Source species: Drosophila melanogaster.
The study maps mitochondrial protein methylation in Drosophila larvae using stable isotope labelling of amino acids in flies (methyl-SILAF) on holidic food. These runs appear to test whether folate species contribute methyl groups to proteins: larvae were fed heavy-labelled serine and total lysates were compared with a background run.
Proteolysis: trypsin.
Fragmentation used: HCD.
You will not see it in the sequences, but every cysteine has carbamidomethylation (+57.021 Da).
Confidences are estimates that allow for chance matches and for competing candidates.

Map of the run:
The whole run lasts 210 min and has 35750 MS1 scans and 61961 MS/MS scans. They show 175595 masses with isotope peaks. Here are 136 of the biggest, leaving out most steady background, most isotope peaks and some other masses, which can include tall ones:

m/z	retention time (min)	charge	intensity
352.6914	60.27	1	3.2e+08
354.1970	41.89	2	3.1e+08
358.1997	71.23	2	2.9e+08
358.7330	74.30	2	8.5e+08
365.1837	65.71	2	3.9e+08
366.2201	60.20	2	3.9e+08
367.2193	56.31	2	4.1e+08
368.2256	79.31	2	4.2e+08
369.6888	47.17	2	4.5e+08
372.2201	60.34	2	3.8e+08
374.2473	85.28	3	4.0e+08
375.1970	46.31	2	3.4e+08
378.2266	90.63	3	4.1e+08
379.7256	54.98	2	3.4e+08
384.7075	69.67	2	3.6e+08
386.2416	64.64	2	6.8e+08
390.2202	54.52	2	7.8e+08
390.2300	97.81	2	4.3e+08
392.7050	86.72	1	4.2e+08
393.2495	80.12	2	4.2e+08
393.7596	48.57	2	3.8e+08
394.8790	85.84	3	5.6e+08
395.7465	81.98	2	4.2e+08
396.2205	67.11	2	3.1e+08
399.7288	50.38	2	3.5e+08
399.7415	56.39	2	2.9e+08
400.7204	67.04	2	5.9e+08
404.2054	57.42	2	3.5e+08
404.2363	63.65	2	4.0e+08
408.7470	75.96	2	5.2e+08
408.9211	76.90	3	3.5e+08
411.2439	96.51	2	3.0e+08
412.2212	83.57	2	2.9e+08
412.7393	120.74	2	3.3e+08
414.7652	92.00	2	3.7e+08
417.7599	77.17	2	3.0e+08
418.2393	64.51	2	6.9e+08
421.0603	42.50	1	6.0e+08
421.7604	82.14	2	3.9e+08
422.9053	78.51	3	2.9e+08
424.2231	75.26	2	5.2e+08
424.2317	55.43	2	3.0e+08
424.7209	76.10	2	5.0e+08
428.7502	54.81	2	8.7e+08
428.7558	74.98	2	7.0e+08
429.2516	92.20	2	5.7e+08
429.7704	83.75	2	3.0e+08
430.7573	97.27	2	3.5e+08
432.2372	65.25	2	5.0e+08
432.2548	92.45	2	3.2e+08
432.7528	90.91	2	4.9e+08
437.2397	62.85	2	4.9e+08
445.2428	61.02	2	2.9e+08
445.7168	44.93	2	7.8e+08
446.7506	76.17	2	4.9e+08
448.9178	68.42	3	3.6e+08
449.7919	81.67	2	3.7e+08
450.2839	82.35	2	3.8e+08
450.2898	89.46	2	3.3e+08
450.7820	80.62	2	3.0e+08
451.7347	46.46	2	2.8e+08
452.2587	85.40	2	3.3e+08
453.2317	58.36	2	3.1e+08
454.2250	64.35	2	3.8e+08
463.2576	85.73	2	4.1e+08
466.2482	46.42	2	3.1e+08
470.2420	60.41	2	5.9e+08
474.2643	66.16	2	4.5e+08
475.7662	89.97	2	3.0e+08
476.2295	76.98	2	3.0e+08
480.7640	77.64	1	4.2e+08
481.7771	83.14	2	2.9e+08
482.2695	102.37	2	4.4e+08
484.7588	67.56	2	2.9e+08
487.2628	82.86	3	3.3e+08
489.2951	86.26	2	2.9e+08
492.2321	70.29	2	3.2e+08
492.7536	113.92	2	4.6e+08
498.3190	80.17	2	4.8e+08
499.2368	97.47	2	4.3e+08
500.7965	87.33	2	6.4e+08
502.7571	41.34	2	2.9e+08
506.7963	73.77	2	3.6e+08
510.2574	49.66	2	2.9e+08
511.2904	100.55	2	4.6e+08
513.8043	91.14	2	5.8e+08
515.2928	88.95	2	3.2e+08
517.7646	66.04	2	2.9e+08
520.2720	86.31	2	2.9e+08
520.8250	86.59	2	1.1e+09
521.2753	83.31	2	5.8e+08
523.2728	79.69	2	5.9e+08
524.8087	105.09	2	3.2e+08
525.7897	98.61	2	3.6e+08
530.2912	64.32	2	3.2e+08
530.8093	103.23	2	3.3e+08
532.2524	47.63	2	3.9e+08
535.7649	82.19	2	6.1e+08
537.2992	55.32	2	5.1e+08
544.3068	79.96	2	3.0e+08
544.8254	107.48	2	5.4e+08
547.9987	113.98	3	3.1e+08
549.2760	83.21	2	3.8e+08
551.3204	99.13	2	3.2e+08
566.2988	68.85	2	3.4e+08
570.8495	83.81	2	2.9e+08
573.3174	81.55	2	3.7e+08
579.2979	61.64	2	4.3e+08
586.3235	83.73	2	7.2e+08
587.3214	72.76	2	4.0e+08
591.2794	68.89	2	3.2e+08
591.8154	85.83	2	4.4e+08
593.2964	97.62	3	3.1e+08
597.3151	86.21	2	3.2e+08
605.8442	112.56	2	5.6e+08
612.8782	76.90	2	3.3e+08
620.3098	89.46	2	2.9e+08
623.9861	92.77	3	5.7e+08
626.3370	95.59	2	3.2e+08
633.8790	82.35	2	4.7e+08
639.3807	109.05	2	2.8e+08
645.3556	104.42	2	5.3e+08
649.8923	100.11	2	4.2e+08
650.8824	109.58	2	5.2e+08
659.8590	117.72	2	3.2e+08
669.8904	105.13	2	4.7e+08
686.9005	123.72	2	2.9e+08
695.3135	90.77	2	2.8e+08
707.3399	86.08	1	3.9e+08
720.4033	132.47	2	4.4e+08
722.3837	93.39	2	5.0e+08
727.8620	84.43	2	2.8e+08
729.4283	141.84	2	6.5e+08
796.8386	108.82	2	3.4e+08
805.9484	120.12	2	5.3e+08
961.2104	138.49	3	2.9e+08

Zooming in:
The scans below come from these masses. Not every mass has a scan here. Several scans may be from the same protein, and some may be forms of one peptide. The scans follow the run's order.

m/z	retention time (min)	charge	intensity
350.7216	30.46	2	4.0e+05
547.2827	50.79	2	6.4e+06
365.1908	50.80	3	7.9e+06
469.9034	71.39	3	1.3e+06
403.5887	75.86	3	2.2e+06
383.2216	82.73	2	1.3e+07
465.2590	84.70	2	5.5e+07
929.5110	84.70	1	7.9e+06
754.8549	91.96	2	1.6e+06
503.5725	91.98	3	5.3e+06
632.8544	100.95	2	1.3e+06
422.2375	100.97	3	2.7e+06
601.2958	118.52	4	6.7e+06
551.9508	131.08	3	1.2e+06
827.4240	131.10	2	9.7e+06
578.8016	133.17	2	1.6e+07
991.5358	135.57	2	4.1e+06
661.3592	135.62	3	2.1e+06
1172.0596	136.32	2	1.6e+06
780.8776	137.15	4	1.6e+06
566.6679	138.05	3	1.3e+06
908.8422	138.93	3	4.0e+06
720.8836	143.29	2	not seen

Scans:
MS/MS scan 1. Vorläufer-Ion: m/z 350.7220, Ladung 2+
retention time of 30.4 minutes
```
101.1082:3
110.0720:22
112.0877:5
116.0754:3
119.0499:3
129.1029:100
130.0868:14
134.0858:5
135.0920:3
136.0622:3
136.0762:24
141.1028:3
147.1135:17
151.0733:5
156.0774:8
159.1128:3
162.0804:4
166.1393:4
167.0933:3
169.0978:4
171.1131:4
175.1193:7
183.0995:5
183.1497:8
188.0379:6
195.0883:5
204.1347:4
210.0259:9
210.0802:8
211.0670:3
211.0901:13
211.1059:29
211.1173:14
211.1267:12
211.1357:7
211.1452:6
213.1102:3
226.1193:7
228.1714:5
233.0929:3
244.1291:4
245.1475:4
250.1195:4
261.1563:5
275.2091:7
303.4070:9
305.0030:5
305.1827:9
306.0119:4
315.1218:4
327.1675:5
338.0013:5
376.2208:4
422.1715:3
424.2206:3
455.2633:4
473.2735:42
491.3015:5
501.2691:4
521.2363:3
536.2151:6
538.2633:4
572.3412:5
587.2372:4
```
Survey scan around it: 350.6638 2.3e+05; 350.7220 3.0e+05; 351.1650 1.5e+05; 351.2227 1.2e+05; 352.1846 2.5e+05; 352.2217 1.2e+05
Annotated peaks:
147.1135 y1
204.1347 y2
305.1827 y3
376.2208 y4
473.2735 y5
572.3412 y6
228.1714 b2
129.1029 y1-H2O
130.0868 y1-NH3
455.2633 y5-H2O
211.1452 b2-NH3
101.1082 a1
327.1675 PATG internal
Hits:
1) KVPATGK (confidence 0.99)

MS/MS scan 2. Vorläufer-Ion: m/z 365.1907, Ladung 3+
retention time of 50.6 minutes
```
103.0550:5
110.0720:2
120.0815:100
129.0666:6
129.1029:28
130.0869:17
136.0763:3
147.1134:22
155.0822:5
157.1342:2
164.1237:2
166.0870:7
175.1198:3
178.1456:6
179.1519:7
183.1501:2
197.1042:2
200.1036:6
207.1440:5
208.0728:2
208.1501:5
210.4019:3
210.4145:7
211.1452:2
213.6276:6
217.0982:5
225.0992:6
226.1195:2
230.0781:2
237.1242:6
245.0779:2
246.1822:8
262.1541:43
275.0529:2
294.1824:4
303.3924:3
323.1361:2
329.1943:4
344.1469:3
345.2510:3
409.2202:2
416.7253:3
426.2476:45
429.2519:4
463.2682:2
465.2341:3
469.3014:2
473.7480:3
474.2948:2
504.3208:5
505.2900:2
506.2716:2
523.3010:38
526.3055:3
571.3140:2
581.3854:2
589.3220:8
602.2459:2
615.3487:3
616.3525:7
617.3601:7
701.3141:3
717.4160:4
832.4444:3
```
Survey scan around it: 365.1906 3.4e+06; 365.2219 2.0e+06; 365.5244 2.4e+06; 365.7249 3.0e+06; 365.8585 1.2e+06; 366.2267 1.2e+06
Annotated peaks:
147.1134 y1
246.1822 y2
345.2510 y3
474.2948 y4
589.3220 y5
717.4160 y6
832.4444 y7
416.7253 y7²⁺
473.7480 y8²⁺
129.1029 y1-H2O
130.0869 y1-NH3
571.3140 y5-H2O
465.2341 y8-NH3²⁺
344.1469 DEV internal
120.0815 imm. F
Hits:
1) FNDKDEVVK (confidence 0.99)

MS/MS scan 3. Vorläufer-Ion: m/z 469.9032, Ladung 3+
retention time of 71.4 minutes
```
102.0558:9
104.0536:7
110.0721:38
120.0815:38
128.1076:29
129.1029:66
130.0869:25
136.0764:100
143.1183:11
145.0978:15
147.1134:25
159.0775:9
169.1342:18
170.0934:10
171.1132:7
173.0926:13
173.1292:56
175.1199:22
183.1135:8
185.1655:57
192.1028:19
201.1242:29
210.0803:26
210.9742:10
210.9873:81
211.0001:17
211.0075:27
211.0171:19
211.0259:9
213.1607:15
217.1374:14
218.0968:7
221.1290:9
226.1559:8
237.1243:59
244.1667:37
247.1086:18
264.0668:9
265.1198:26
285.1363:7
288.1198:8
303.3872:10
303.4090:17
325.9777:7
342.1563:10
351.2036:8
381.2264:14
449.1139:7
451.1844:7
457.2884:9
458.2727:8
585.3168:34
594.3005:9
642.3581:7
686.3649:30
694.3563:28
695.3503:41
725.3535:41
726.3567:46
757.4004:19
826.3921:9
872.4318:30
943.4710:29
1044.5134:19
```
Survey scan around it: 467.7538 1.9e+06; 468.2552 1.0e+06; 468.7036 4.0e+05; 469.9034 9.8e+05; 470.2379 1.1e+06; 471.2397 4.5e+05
Annotated peaks:
147.1134 y1
244.1667 y2
381.2264 y3
585.3168 y5
686.3649 y6
757.4004 y7
872.4318 y8
943.4710 y9
1044.5134 y10
201.1242 b2
129.1029 y1-H2O
130.0869 y1-NH3
226.1559 y2-H2O
183.1135 b2-H2O
173.1292 a2
288.1198 TAD internal
342.1563 GFH internal
451.1844 YTAD internal
110.0721 imm. H
120.0815 imm. F
136.0764 imm. Y
Hits:
1) VTYTADATGFHPK (confidence 0.99)

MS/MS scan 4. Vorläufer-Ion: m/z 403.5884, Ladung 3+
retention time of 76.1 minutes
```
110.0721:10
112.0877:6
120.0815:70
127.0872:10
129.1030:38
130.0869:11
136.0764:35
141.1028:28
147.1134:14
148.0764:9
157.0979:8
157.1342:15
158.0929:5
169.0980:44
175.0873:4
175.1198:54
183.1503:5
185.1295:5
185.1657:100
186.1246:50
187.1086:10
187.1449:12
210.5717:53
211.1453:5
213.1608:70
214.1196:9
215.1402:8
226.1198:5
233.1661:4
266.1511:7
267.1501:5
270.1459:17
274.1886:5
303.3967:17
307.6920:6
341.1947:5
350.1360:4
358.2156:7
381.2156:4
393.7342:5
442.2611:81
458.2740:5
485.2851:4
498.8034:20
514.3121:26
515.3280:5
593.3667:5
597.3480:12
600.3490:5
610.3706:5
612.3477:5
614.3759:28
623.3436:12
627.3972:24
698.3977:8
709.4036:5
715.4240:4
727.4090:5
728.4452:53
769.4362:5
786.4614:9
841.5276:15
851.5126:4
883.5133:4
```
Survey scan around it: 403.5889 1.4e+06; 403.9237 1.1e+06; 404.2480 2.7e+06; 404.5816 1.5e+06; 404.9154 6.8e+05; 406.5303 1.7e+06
Annotated peaks:
175.1198 y1
614.3759 y5
307.6920 y5²⁺
715.4240 y6
358.2156 y6²⁺
786.4614 y7
393.7342 y7²⁺
883.5133 y8
442.2611 y8²⁺
498.8034 y9²⁺
213.1608 b2
158.0929 y1-NH3
597.3480 y5-NH3
698.3977 y6-NH3
769.4362 y7-NH3
185.1657 a2
270.1459 PAT internal
112.0877 imm. R-NH3
Hits:
1) VIIPATPSVRR (confidence 0.99)
Probable co-eluting peptide: NVGVITLNRPK, 3+, precursor 404.25. Ions: y1 147.1134, b2 214.1196, y4 514.3121, y5 627.3972, y6 728.4452, y7 841.5276

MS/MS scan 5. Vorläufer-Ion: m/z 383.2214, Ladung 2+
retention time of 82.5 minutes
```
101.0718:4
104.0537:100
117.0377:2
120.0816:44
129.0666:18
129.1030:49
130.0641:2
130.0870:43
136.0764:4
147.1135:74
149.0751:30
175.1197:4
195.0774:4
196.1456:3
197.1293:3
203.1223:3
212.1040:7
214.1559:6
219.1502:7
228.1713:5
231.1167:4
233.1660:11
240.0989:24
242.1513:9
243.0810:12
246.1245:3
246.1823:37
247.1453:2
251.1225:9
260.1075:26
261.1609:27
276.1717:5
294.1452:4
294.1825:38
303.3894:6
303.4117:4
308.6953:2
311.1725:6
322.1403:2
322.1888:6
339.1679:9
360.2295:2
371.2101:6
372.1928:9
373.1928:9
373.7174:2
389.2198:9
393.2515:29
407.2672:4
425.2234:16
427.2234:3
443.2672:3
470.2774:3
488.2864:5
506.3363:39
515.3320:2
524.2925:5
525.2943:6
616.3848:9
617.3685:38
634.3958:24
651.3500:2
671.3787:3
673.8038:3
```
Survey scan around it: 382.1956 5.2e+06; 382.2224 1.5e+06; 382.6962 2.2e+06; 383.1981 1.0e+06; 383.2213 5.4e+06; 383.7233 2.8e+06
Annotated peaks:
147.1135 y1
294.1825 y2
393.2515 y3
506.3363 y4
260.1075 b3
373.1928 b4
129.1030 y1-H2O
130.0870 y1-NH3
276.1717 y2-H2O
219.1502 VF-CO internal
247.1453 VF internal
360.2295 LVF internal
104.0537 imm. M
120.0816 imm. F
Hits:
1) GMALVFK (confidence 0.75)
2) MGALVFK (confidence 0.10)
The order of two neighbouring residues is in doubt.

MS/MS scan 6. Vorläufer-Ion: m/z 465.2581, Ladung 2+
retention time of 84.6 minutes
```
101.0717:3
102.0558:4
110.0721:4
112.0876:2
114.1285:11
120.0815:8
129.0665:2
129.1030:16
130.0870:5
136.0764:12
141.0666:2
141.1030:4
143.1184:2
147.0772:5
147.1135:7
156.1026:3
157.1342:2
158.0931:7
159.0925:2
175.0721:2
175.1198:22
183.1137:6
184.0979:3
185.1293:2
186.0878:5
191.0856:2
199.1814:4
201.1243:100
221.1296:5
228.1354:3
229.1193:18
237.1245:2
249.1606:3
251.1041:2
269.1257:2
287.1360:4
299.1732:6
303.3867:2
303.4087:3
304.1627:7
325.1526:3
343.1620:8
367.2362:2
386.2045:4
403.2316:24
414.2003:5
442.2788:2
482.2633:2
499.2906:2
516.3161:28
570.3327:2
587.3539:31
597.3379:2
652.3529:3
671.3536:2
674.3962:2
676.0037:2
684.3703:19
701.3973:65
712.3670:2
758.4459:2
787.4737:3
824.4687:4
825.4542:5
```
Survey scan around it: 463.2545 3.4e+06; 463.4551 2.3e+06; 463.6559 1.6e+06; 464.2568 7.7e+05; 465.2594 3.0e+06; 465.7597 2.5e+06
Annotated peaks:
175.1198 y1
304.1627 y2
403.2316 y3
516.3161 y4
587.3539 y5
701.3973 y6
229.1193 b2
343.1620 b3
414.2003 b4
158.0931 y1-NH3
287.1360 y2-NH3
386.2045 y3-NH3
499.2906 y4-NH3
570.3327 y5-NH3
684.3703 y6-NH3
325.1526 b3-H2O
201.1243 a2
157.1342 AL-CO internal
185.1293 AL internal
186.0878 NA internal
228.1354 LN internal
299.1732 LNA internal
102.0558 imm. E
112.0876 imm. R-NH3
Hits:
1) DLNALVER (confidence 0.99)

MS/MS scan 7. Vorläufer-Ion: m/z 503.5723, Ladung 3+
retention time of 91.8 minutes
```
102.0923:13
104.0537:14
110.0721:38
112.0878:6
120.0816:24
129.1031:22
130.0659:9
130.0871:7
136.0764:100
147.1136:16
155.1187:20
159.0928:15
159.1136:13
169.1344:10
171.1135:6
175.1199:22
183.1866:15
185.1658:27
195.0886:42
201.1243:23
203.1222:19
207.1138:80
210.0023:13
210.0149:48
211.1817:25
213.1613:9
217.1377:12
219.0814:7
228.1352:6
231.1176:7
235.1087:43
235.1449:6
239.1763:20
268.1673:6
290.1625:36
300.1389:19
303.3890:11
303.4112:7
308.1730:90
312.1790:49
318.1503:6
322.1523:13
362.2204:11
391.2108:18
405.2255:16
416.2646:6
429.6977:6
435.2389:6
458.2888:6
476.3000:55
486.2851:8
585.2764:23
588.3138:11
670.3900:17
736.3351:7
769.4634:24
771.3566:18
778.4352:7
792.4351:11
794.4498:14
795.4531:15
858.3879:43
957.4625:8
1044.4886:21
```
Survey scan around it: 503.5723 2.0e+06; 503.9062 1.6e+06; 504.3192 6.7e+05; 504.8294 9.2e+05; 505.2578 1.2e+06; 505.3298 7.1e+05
Annotated peaks:
175.1199 y1
312.1790 y2
585.2764 y5
771.3566 y6
858.3879 y7
429.6977 y7²⁺
957.4625 y8
1044.4886 y9
235.1087 b2
207.1138 a2
300.1389 VMS-H2O internal
318.1503 VMS internal
104.0537 imm. M
110.0721 imm. H
112.0878 imm. R-NH3
136.0764 imm. Y
159.0928 imm. W
Hits:
1) AYVMSVSWSADHR (confidence 0.99)

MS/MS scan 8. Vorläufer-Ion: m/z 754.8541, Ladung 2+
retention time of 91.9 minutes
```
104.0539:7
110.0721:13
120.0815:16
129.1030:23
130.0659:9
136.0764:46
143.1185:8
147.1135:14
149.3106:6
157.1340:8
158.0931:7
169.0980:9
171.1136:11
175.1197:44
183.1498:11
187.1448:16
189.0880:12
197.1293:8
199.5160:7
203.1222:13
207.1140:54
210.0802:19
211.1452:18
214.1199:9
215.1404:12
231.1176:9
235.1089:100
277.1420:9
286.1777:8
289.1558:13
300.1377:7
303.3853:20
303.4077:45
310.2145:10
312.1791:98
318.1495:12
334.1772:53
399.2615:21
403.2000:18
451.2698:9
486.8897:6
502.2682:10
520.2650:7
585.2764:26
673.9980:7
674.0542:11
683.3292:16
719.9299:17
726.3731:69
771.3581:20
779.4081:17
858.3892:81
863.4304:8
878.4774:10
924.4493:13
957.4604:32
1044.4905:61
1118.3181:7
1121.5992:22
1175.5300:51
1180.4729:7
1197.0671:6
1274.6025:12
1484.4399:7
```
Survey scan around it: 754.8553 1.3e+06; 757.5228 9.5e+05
Same neutral mass as scan 7, in a different charge state and at about the same time. Recurring here: that scan's b2, y1, y2, y5, y6, y7, y8 and y9.
Annotated peaks:
175.1197 y1
312.1791 y2
585.2764 y5
771.3581 y6
858.3892 y7
957.4604 y8
1044.4905 y9
1175.5300 y10
1274.6025 y11
235.1089 b2
334.1772 b3
158.0931 y1-NH3
207.1140 a2
203.1222 VM-CO internal
231.1176 VM internal
300.1377 VMS-H2O internal
318.1495 VMS internal
104.0539 imm. M
110.0721 imm. H
136.0764 imm. Y
Hits:
1) AYVMSVSWSADHR (confidence 0.99)

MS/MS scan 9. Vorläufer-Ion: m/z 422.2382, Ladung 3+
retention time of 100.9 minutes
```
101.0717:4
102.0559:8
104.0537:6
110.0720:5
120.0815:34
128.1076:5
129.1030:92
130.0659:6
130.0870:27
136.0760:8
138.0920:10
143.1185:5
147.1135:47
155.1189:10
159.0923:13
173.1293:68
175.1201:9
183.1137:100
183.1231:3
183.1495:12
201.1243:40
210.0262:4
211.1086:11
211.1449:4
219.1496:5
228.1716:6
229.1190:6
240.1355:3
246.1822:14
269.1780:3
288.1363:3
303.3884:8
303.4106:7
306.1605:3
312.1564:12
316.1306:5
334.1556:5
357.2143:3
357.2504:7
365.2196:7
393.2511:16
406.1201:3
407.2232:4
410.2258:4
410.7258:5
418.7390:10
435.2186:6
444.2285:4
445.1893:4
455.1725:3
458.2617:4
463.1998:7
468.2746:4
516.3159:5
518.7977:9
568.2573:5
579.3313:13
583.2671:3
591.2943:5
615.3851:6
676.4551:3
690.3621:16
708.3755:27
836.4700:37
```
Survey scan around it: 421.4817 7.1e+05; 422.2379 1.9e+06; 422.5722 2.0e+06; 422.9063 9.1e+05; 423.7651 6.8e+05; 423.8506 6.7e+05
Annotated peaks:
147.1135 y1
246.1822 y2
393.2511 y3
579.3313 y4
708.3755 y5
836.4700 y6
418.7390 y6²⁺
468.2746 y7²⁺
518.7977 y8²⁺
229.1190 b2
129.1030 y1-H2O
130.0870 y1-NH3
228.1716 y2-H2O
690.3621 y5-H2O
410.2258 y6-NH3²⁺
211.1086 b2-H2O
312.1564 b3-H2O
102.0559 a1
201.1243 a2
288.1363 EW-CO internal
306.1605 WF-CO internal
316.1306 EW internal
334.1556 WF internal
357.2143 VKE internal
444.2285 KEW internal
445.1893 EWF-H2O internal
458.2617 TVKE internal
463.1998 EWF internal
591.2943 KEWF internal
120.0815 imm. F
159.0923 imm. W
Hits:
1) EVTVKEWFVK (confidence 0.99)

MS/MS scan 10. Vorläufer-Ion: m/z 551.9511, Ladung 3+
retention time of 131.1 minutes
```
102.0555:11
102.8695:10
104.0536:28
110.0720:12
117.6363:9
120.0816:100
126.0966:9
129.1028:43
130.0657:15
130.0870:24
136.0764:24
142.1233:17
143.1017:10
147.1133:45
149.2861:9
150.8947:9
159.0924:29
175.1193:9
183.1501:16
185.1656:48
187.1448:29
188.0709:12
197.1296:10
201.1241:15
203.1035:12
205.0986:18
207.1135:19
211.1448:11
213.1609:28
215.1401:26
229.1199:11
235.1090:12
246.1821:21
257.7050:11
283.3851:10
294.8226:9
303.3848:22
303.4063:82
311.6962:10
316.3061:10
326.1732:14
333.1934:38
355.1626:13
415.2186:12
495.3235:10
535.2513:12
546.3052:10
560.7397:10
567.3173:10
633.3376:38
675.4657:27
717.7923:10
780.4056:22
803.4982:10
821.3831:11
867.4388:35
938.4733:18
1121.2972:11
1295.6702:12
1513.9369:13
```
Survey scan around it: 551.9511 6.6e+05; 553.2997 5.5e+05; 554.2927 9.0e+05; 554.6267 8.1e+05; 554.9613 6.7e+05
Annotated peaks:
147.1133 y1
333.1934 y2
546.3052 y4
633.3376 y5
780.4056 y6
867.4388 y7
938.4733 y8
213.1609 b2
129.1028 y1-H2O
130.0870 y1-NH3
567.3173 b6-H2O
185.1656 a2
201.1241 VT internal
207.1135 SF-CO internal
229.1199 ID internal
235.1090 SF internal
104.0536 imm. M
120.0816 imm. F
159.0924 imm. W
Hits:
1) VIDGVTMASFSNVWK (confidence 0.99)

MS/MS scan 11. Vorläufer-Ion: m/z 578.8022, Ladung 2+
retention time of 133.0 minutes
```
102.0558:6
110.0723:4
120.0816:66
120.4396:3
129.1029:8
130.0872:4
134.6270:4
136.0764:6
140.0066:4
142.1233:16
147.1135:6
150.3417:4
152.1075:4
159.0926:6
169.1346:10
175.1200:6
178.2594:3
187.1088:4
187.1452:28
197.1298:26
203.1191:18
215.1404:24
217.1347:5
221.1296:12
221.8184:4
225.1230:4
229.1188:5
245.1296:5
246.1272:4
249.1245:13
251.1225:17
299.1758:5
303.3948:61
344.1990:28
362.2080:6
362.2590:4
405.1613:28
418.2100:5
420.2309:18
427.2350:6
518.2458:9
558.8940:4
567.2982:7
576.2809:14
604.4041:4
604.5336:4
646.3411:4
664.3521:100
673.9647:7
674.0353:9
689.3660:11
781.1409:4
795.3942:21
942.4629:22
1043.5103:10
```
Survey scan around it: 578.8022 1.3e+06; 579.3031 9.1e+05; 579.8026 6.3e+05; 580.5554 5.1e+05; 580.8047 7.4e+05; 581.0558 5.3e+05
Annotated peaks:
147.1135 y1
420.2309 y3
567.2982 y4
664.3521 y5
795.3942 y6
942.4629 y7
1043.5103 y8
215.1404 b2
362.2080 b3
129.1029 y1-H2O
130.0872 y1-NH3
197.1298 b2-H2O
344.1990 b3-H2O
187.1452 a2
217.1347 PF-CO internal
221.1296 TF-CO internal
245.1296 PF internal
249.1245 TF internal
405.1613 PFC internal
518.2458 PFCI internal
120.0816 imm. F
Hits:
1) LTFMPFCIK (confidence 0.99)

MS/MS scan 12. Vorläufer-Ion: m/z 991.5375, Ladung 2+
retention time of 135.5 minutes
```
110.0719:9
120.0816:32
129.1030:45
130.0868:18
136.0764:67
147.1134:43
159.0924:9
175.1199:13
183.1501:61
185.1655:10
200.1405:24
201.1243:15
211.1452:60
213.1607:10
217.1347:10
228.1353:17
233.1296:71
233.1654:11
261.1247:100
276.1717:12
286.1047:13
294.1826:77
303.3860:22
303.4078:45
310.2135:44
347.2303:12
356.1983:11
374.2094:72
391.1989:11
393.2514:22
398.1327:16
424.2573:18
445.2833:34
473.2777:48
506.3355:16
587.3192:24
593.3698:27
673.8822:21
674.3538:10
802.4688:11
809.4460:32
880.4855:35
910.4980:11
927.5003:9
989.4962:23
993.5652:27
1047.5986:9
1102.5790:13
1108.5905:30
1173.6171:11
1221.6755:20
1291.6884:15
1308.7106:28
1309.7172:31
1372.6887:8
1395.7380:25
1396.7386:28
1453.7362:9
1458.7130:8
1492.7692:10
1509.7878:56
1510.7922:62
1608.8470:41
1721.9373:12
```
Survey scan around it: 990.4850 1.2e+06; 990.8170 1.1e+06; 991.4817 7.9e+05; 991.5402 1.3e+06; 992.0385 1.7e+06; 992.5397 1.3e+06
Annotated peaks:
147.1134 y1
294.1826 y2
393.2514 y3
506.3355 y4
593.3698 y5
809.4460 y7
880.4855 y8
993.5652 y9
1108.5905 y10
1221.6755 y11
1308.7106 y12
1395.7380 y13
1509.7878 y14
1608.8470 y15
1721.9373 y16
261.1247 b2
374.2094 b3
473.2777 b4
587.3192 b5
674.3538 b6
989.4962 b9
1102.5790 b10
1173.6171 b11
129.1030 y1-H2O
130.0868 y1-NH3
276.1717 y2-H2O
1291.6884 y12-NH3
1492.7692 y14-NH3
356.1983 b3-H2O
1458.7130 b14-H2O
233.1296 a2
445.2833 a4
183.1501 PI-CO internal
185.1655 IV-CO internal
201.1243 SL internal
211.1452 PI internal
213.1607 IV internal
310.2135 PIV internal
424.2573 PIVN internal
120.0816 imm. F
136.0764 imm. Y
1309.7172 y12+i
1396.7386 y13+i
1510.7922 y14+i
Hits:
1) YPIVNSSLDLASESLVFK (confidence 0.99)

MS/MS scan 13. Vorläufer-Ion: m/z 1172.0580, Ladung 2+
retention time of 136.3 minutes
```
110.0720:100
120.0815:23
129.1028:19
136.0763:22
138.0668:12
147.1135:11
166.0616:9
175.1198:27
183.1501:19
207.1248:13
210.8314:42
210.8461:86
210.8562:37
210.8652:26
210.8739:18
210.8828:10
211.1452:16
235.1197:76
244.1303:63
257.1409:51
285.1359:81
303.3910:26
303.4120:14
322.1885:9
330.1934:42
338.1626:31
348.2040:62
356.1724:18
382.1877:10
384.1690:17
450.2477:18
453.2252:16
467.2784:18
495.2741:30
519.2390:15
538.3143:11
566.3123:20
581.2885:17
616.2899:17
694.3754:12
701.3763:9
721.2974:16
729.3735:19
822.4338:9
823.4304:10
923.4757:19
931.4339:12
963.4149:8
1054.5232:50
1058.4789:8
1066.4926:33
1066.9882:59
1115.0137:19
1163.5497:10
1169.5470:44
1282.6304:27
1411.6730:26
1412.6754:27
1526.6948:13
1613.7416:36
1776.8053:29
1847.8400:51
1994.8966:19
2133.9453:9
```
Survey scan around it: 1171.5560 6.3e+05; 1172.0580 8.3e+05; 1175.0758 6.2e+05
Annotated peaks:
175.1198 y1
322.1885 y2
450.2477 y3
581.2885 y4
694.3754 y5
822.4338 y6
923.4757 y7
1054.5232 y8
1169.5470 y9
1282.6304 y10
1411.6730 y11
1526.6948 y12
1613.7416 y13
1776.8053 y14
1847.8400 y15
1994.8966 y16
1066.4926 y17²⁺
1115.0137 y18²⁺
211.1452 b2
348.2040 b3
495.2741 b4
566.3123 b5
729.3735 b6
931.4339 b8
330.1934 b3-H2O
183.1501 a2
467.2784 a4
538.3143 a5
701.3763 a6
207.1248 PH-CO internal
235.1197 PH internal
257.1409 HF-CO internal
285.1359 HF internal
356.1724 HFA internal
382.1877 PHF internal
453.2252 PHFA internal
519.2390 HFAY internal
616.2899 PHFAY internal
110.0720 imm. H
120.0815 imm. F
136.0763 imm. Y
823.4304 y6+i
1066.9882 y17²⁺+i
1412.6754 y11+i
Hits:
1) IPHFAYSDEIDMTQLMQFR selected as M+1 (confidence 0.99)

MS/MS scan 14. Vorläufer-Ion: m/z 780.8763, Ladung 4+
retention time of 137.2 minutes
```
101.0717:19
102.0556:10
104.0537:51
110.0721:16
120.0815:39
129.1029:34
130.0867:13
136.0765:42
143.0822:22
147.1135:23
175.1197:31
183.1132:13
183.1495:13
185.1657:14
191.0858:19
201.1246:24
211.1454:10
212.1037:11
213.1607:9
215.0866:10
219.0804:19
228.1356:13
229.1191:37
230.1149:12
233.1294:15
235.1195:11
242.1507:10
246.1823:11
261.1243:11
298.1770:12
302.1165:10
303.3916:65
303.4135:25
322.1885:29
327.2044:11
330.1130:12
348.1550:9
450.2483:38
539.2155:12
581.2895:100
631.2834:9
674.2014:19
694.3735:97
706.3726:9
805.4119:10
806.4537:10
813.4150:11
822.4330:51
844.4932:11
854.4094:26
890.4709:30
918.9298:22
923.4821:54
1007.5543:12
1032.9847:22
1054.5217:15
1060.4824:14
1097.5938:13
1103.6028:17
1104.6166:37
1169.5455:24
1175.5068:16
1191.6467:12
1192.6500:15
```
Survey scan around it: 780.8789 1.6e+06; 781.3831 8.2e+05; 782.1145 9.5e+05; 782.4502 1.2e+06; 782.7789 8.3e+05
Annotated peaks:
175.1197 y1
322.1885 y2
450.2483 y3
581.2895 y4
694.3735 y5
822.4330 y6
923.4821 y7
1054.5217 y8
1169.5455 y9
219.0804 b2
890.4709 b8
854.4094 b15²⁺
918.9298 b16²⁺
1032.9847 b18²⁺
805.4119 y6-NH3
302.1165 b3-H2O
631.2834 b6-H2O
191.0858 a2
183.1132 SL-H2O internal
183.1495 IP-CO internal
201.1246 SL internal
211.1454 IP internal
212.1037 TQ-H2O internal
229.1191 ID internal
230.1149 TQ internal
235.1195 PH internal
242.1507 QL internal
101.0717 imm. Q
102.0556 imm. E
104.0537 imm. M
110.0721 imm. H
120.0815 imm. F
136.0765 imm. Y
Hits:
1) SMTESLKIPHFAYSDEIDMTQLMQFR selected as M+2 (confidence 0.99)

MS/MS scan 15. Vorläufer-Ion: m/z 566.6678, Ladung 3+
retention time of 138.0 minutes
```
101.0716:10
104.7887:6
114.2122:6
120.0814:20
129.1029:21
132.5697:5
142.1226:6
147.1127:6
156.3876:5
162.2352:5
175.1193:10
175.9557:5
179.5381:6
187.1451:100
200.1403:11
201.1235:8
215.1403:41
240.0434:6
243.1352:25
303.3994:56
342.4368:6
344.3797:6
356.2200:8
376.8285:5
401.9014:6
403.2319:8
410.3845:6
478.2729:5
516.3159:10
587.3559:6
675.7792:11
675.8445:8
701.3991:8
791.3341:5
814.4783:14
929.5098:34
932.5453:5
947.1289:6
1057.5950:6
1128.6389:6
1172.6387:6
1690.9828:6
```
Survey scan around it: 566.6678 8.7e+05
Relative to scan 6, this peptide measures about 768.48 Da heavier. Shared peaks include that scan's y1, y3, y4, y5 and y6.
Annotated peaks:
175.1193 y1
403.2319 y3
516.3159 y4
587.3559 y5
701.3991 y6
814.4783 y7
929.5098 y8
1057.5950 y9
1128.6389 y10
215.1403 b2
187.1451 a2
200.1403 AK internal
243.1352 IE internal
356.2200 IIE internal
Hits:
1) TIIEIAKDLNALVER (confidence 0.99)

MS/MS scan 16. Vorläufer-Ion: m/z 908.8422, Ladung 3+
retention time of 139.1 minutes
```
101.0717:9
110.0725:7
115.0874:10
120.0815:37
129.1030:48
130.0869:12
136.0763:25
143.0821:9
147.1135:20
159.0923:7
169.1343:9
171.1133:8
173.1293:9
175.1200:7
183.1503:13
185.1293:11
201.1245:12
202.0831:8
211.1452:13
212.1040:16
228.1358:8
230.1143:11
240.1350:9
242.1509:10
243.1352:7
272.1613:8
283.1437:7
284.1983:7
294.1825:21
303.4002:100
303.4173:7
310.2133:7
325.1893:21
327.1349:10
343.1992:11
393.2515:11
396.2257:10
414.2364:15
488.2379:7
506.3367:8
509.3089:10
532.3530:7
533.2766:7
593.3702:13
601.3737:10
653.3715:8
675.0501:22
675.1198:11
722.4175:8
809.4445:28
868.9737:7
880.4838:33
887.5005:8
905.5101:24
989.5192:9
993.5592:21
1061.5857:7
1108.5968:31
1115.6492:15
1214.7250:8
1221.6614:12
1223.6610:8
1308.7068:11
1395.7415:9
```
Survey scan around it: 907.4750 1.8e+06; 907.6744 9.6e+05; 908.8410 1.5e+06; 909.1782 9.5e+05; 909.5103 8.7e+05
Annotated peaks:
147.1135 y1
294.1825 y2
393.2515 y3
506.3367 y4
593.3702 y5
722.4175 y6
809.4445 y7
880.4838 y8
993.5592 y9
1108.5968 y10
1308.7068 y12
1395.7415 y13
143.0821 b2
230.1143 b3
343.1992 b4
414.2364 b5
905.5101 b9
1115.6492 b11
1214.7250 b12
129.1030 y1-H2O
130.0869 y1-NH3
212.1040 b3-H2O
325.1893 b4-H2O
396.2257 b5-H2O
509.3089 b6-H2O
887.5005 b9-H2O
115.0874 a2
173.1293 SI-CO internal
183.1503 PI-CO internal
185.1293 IA internal
201.1245 SI internal
202.0831 NS internal
211.1452 PI internal
272.1613 ASI internal
310.2133 PIV internal
120.0815 imm. F
136.0763 imm. Y
Hits:
1) AASIALSKYPIVNSSLDLASESLVFK selected as M+1 (confidence 0.98)

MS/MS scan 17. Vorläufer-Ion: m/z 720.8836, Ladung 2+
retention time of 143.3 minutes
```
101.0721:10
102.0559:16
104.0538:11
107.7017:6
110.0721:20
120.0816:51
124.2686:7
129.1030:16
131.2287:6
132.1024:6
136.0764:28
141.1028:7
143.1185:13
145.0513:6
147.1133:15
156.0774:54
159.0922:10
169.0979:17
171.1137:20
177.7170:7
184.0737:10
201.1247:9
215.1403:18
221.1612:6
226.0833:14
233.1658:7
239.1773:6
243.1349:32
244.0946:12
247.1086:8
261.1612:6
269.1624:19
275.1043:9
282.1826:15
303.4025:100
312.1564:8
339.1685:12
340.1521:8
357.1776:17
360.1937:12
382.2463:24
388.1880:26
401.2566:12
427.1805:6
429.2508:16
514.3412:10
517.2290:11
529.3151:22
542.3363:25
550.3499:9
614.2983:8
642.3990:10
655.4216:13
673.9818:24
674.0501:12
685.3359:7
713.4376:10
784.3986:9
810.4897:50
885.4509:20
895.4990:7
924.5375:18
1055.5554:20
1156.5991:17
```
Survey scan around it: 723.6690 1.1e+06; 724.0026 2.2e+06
Annotated peaks:
156.0774 y1
269.1624 y2
382.2463 y3
529.3151 y4
642.3990 y5
713.4376 y6
810.4897 y7
924.5375 y8
275.1043 b2
388.1880 b3
517.2290 b4
247.1086 a2
360.1937 a3
282.1826 PAL internal
339.1685 LEN-H2O internal
357.1776 LEN internal
429.2508 PALF internal
542.3363 PALFL internal
655.4216 PALFLL internal
101.0721 imm. Q
102.0559 imm. E
110.0721 imm. H
120.0816 imm. F
136.0764 imm. Y
Hits:
1) (pyro)-QYLENPALFLLH (confidence 0.99)

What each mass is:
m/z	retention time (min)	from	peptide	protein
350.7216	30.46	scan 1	KVPATGK	Dbct
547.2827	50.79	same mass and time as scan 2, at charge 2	FNDKDEVVK	Dbct
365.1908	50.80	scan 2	FNDKDEVVK	Dbct
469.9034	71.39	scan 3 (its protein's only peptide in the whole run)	VTYTADATGFHPK	Cpr60D (rests on one peptide)
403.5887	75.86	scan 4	VIIPATPSVRR	Dbct
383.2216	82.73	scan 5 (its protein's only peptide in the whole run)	GMALVFK (uncertain)	Mco1, if the peptide is right (rests on one peptide)
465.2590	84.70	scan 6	DLNALVER	Dbct
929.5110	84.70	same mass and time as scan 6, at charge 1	DLNALVER	Dbct
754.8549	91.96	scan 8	AYVMSVSWSADHR	Dbct
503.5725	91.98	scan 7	AYVMSVSWSADHR	Dbct
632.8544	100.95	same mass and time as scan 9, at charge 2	EVTVKEWFVK	Dbct
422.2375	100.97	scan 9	EVTVKEWFVK	Dbct
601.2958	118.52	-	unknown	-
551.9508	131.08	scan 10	VIDGVTMASFSNVWK	Dbct
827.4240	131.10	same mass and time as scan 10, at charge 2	VIDGVTMASFSNVWK	Dbct
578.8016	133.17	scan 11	LTFMPFCIK	Dbct
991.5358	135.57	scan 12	YPIVNSSLDLASESLVFK	Dbct
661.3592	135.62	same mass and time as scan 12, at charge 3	YPIVNSSLDLASESLVFK	Dbct
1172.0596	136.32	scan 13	IPHFAYSDEIDMTQLMQFR selected as M+1	Dbct
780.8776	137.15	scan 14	SMTESLKIPHFAYSDEIDMTQLMQFR selected as M+2	Dbct
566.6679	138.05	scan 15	TIIEIAKDLNALVER	Dbct
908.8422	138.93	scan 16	AASIALSKYPIVNSSLDLASESLVFK selected as M+1	Dbct
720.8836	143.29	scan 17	(pyro)-QYLENPALFLLH	Dbct

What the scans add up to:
- Scans 1, 2, 4, 6, 7, 8, 9, 10, 11, 12, 13, 14, 15, 16 and 17: 14 peptides of Dihydrolipoamide acetyltransferase component of pyruvate dehydrogenase complex (Dbct, Q9VXY3). These scans cover residues 52-61, 158-168, 179-185, 247-272, 287-321, 348-362 and 414-462 of its 462 residues.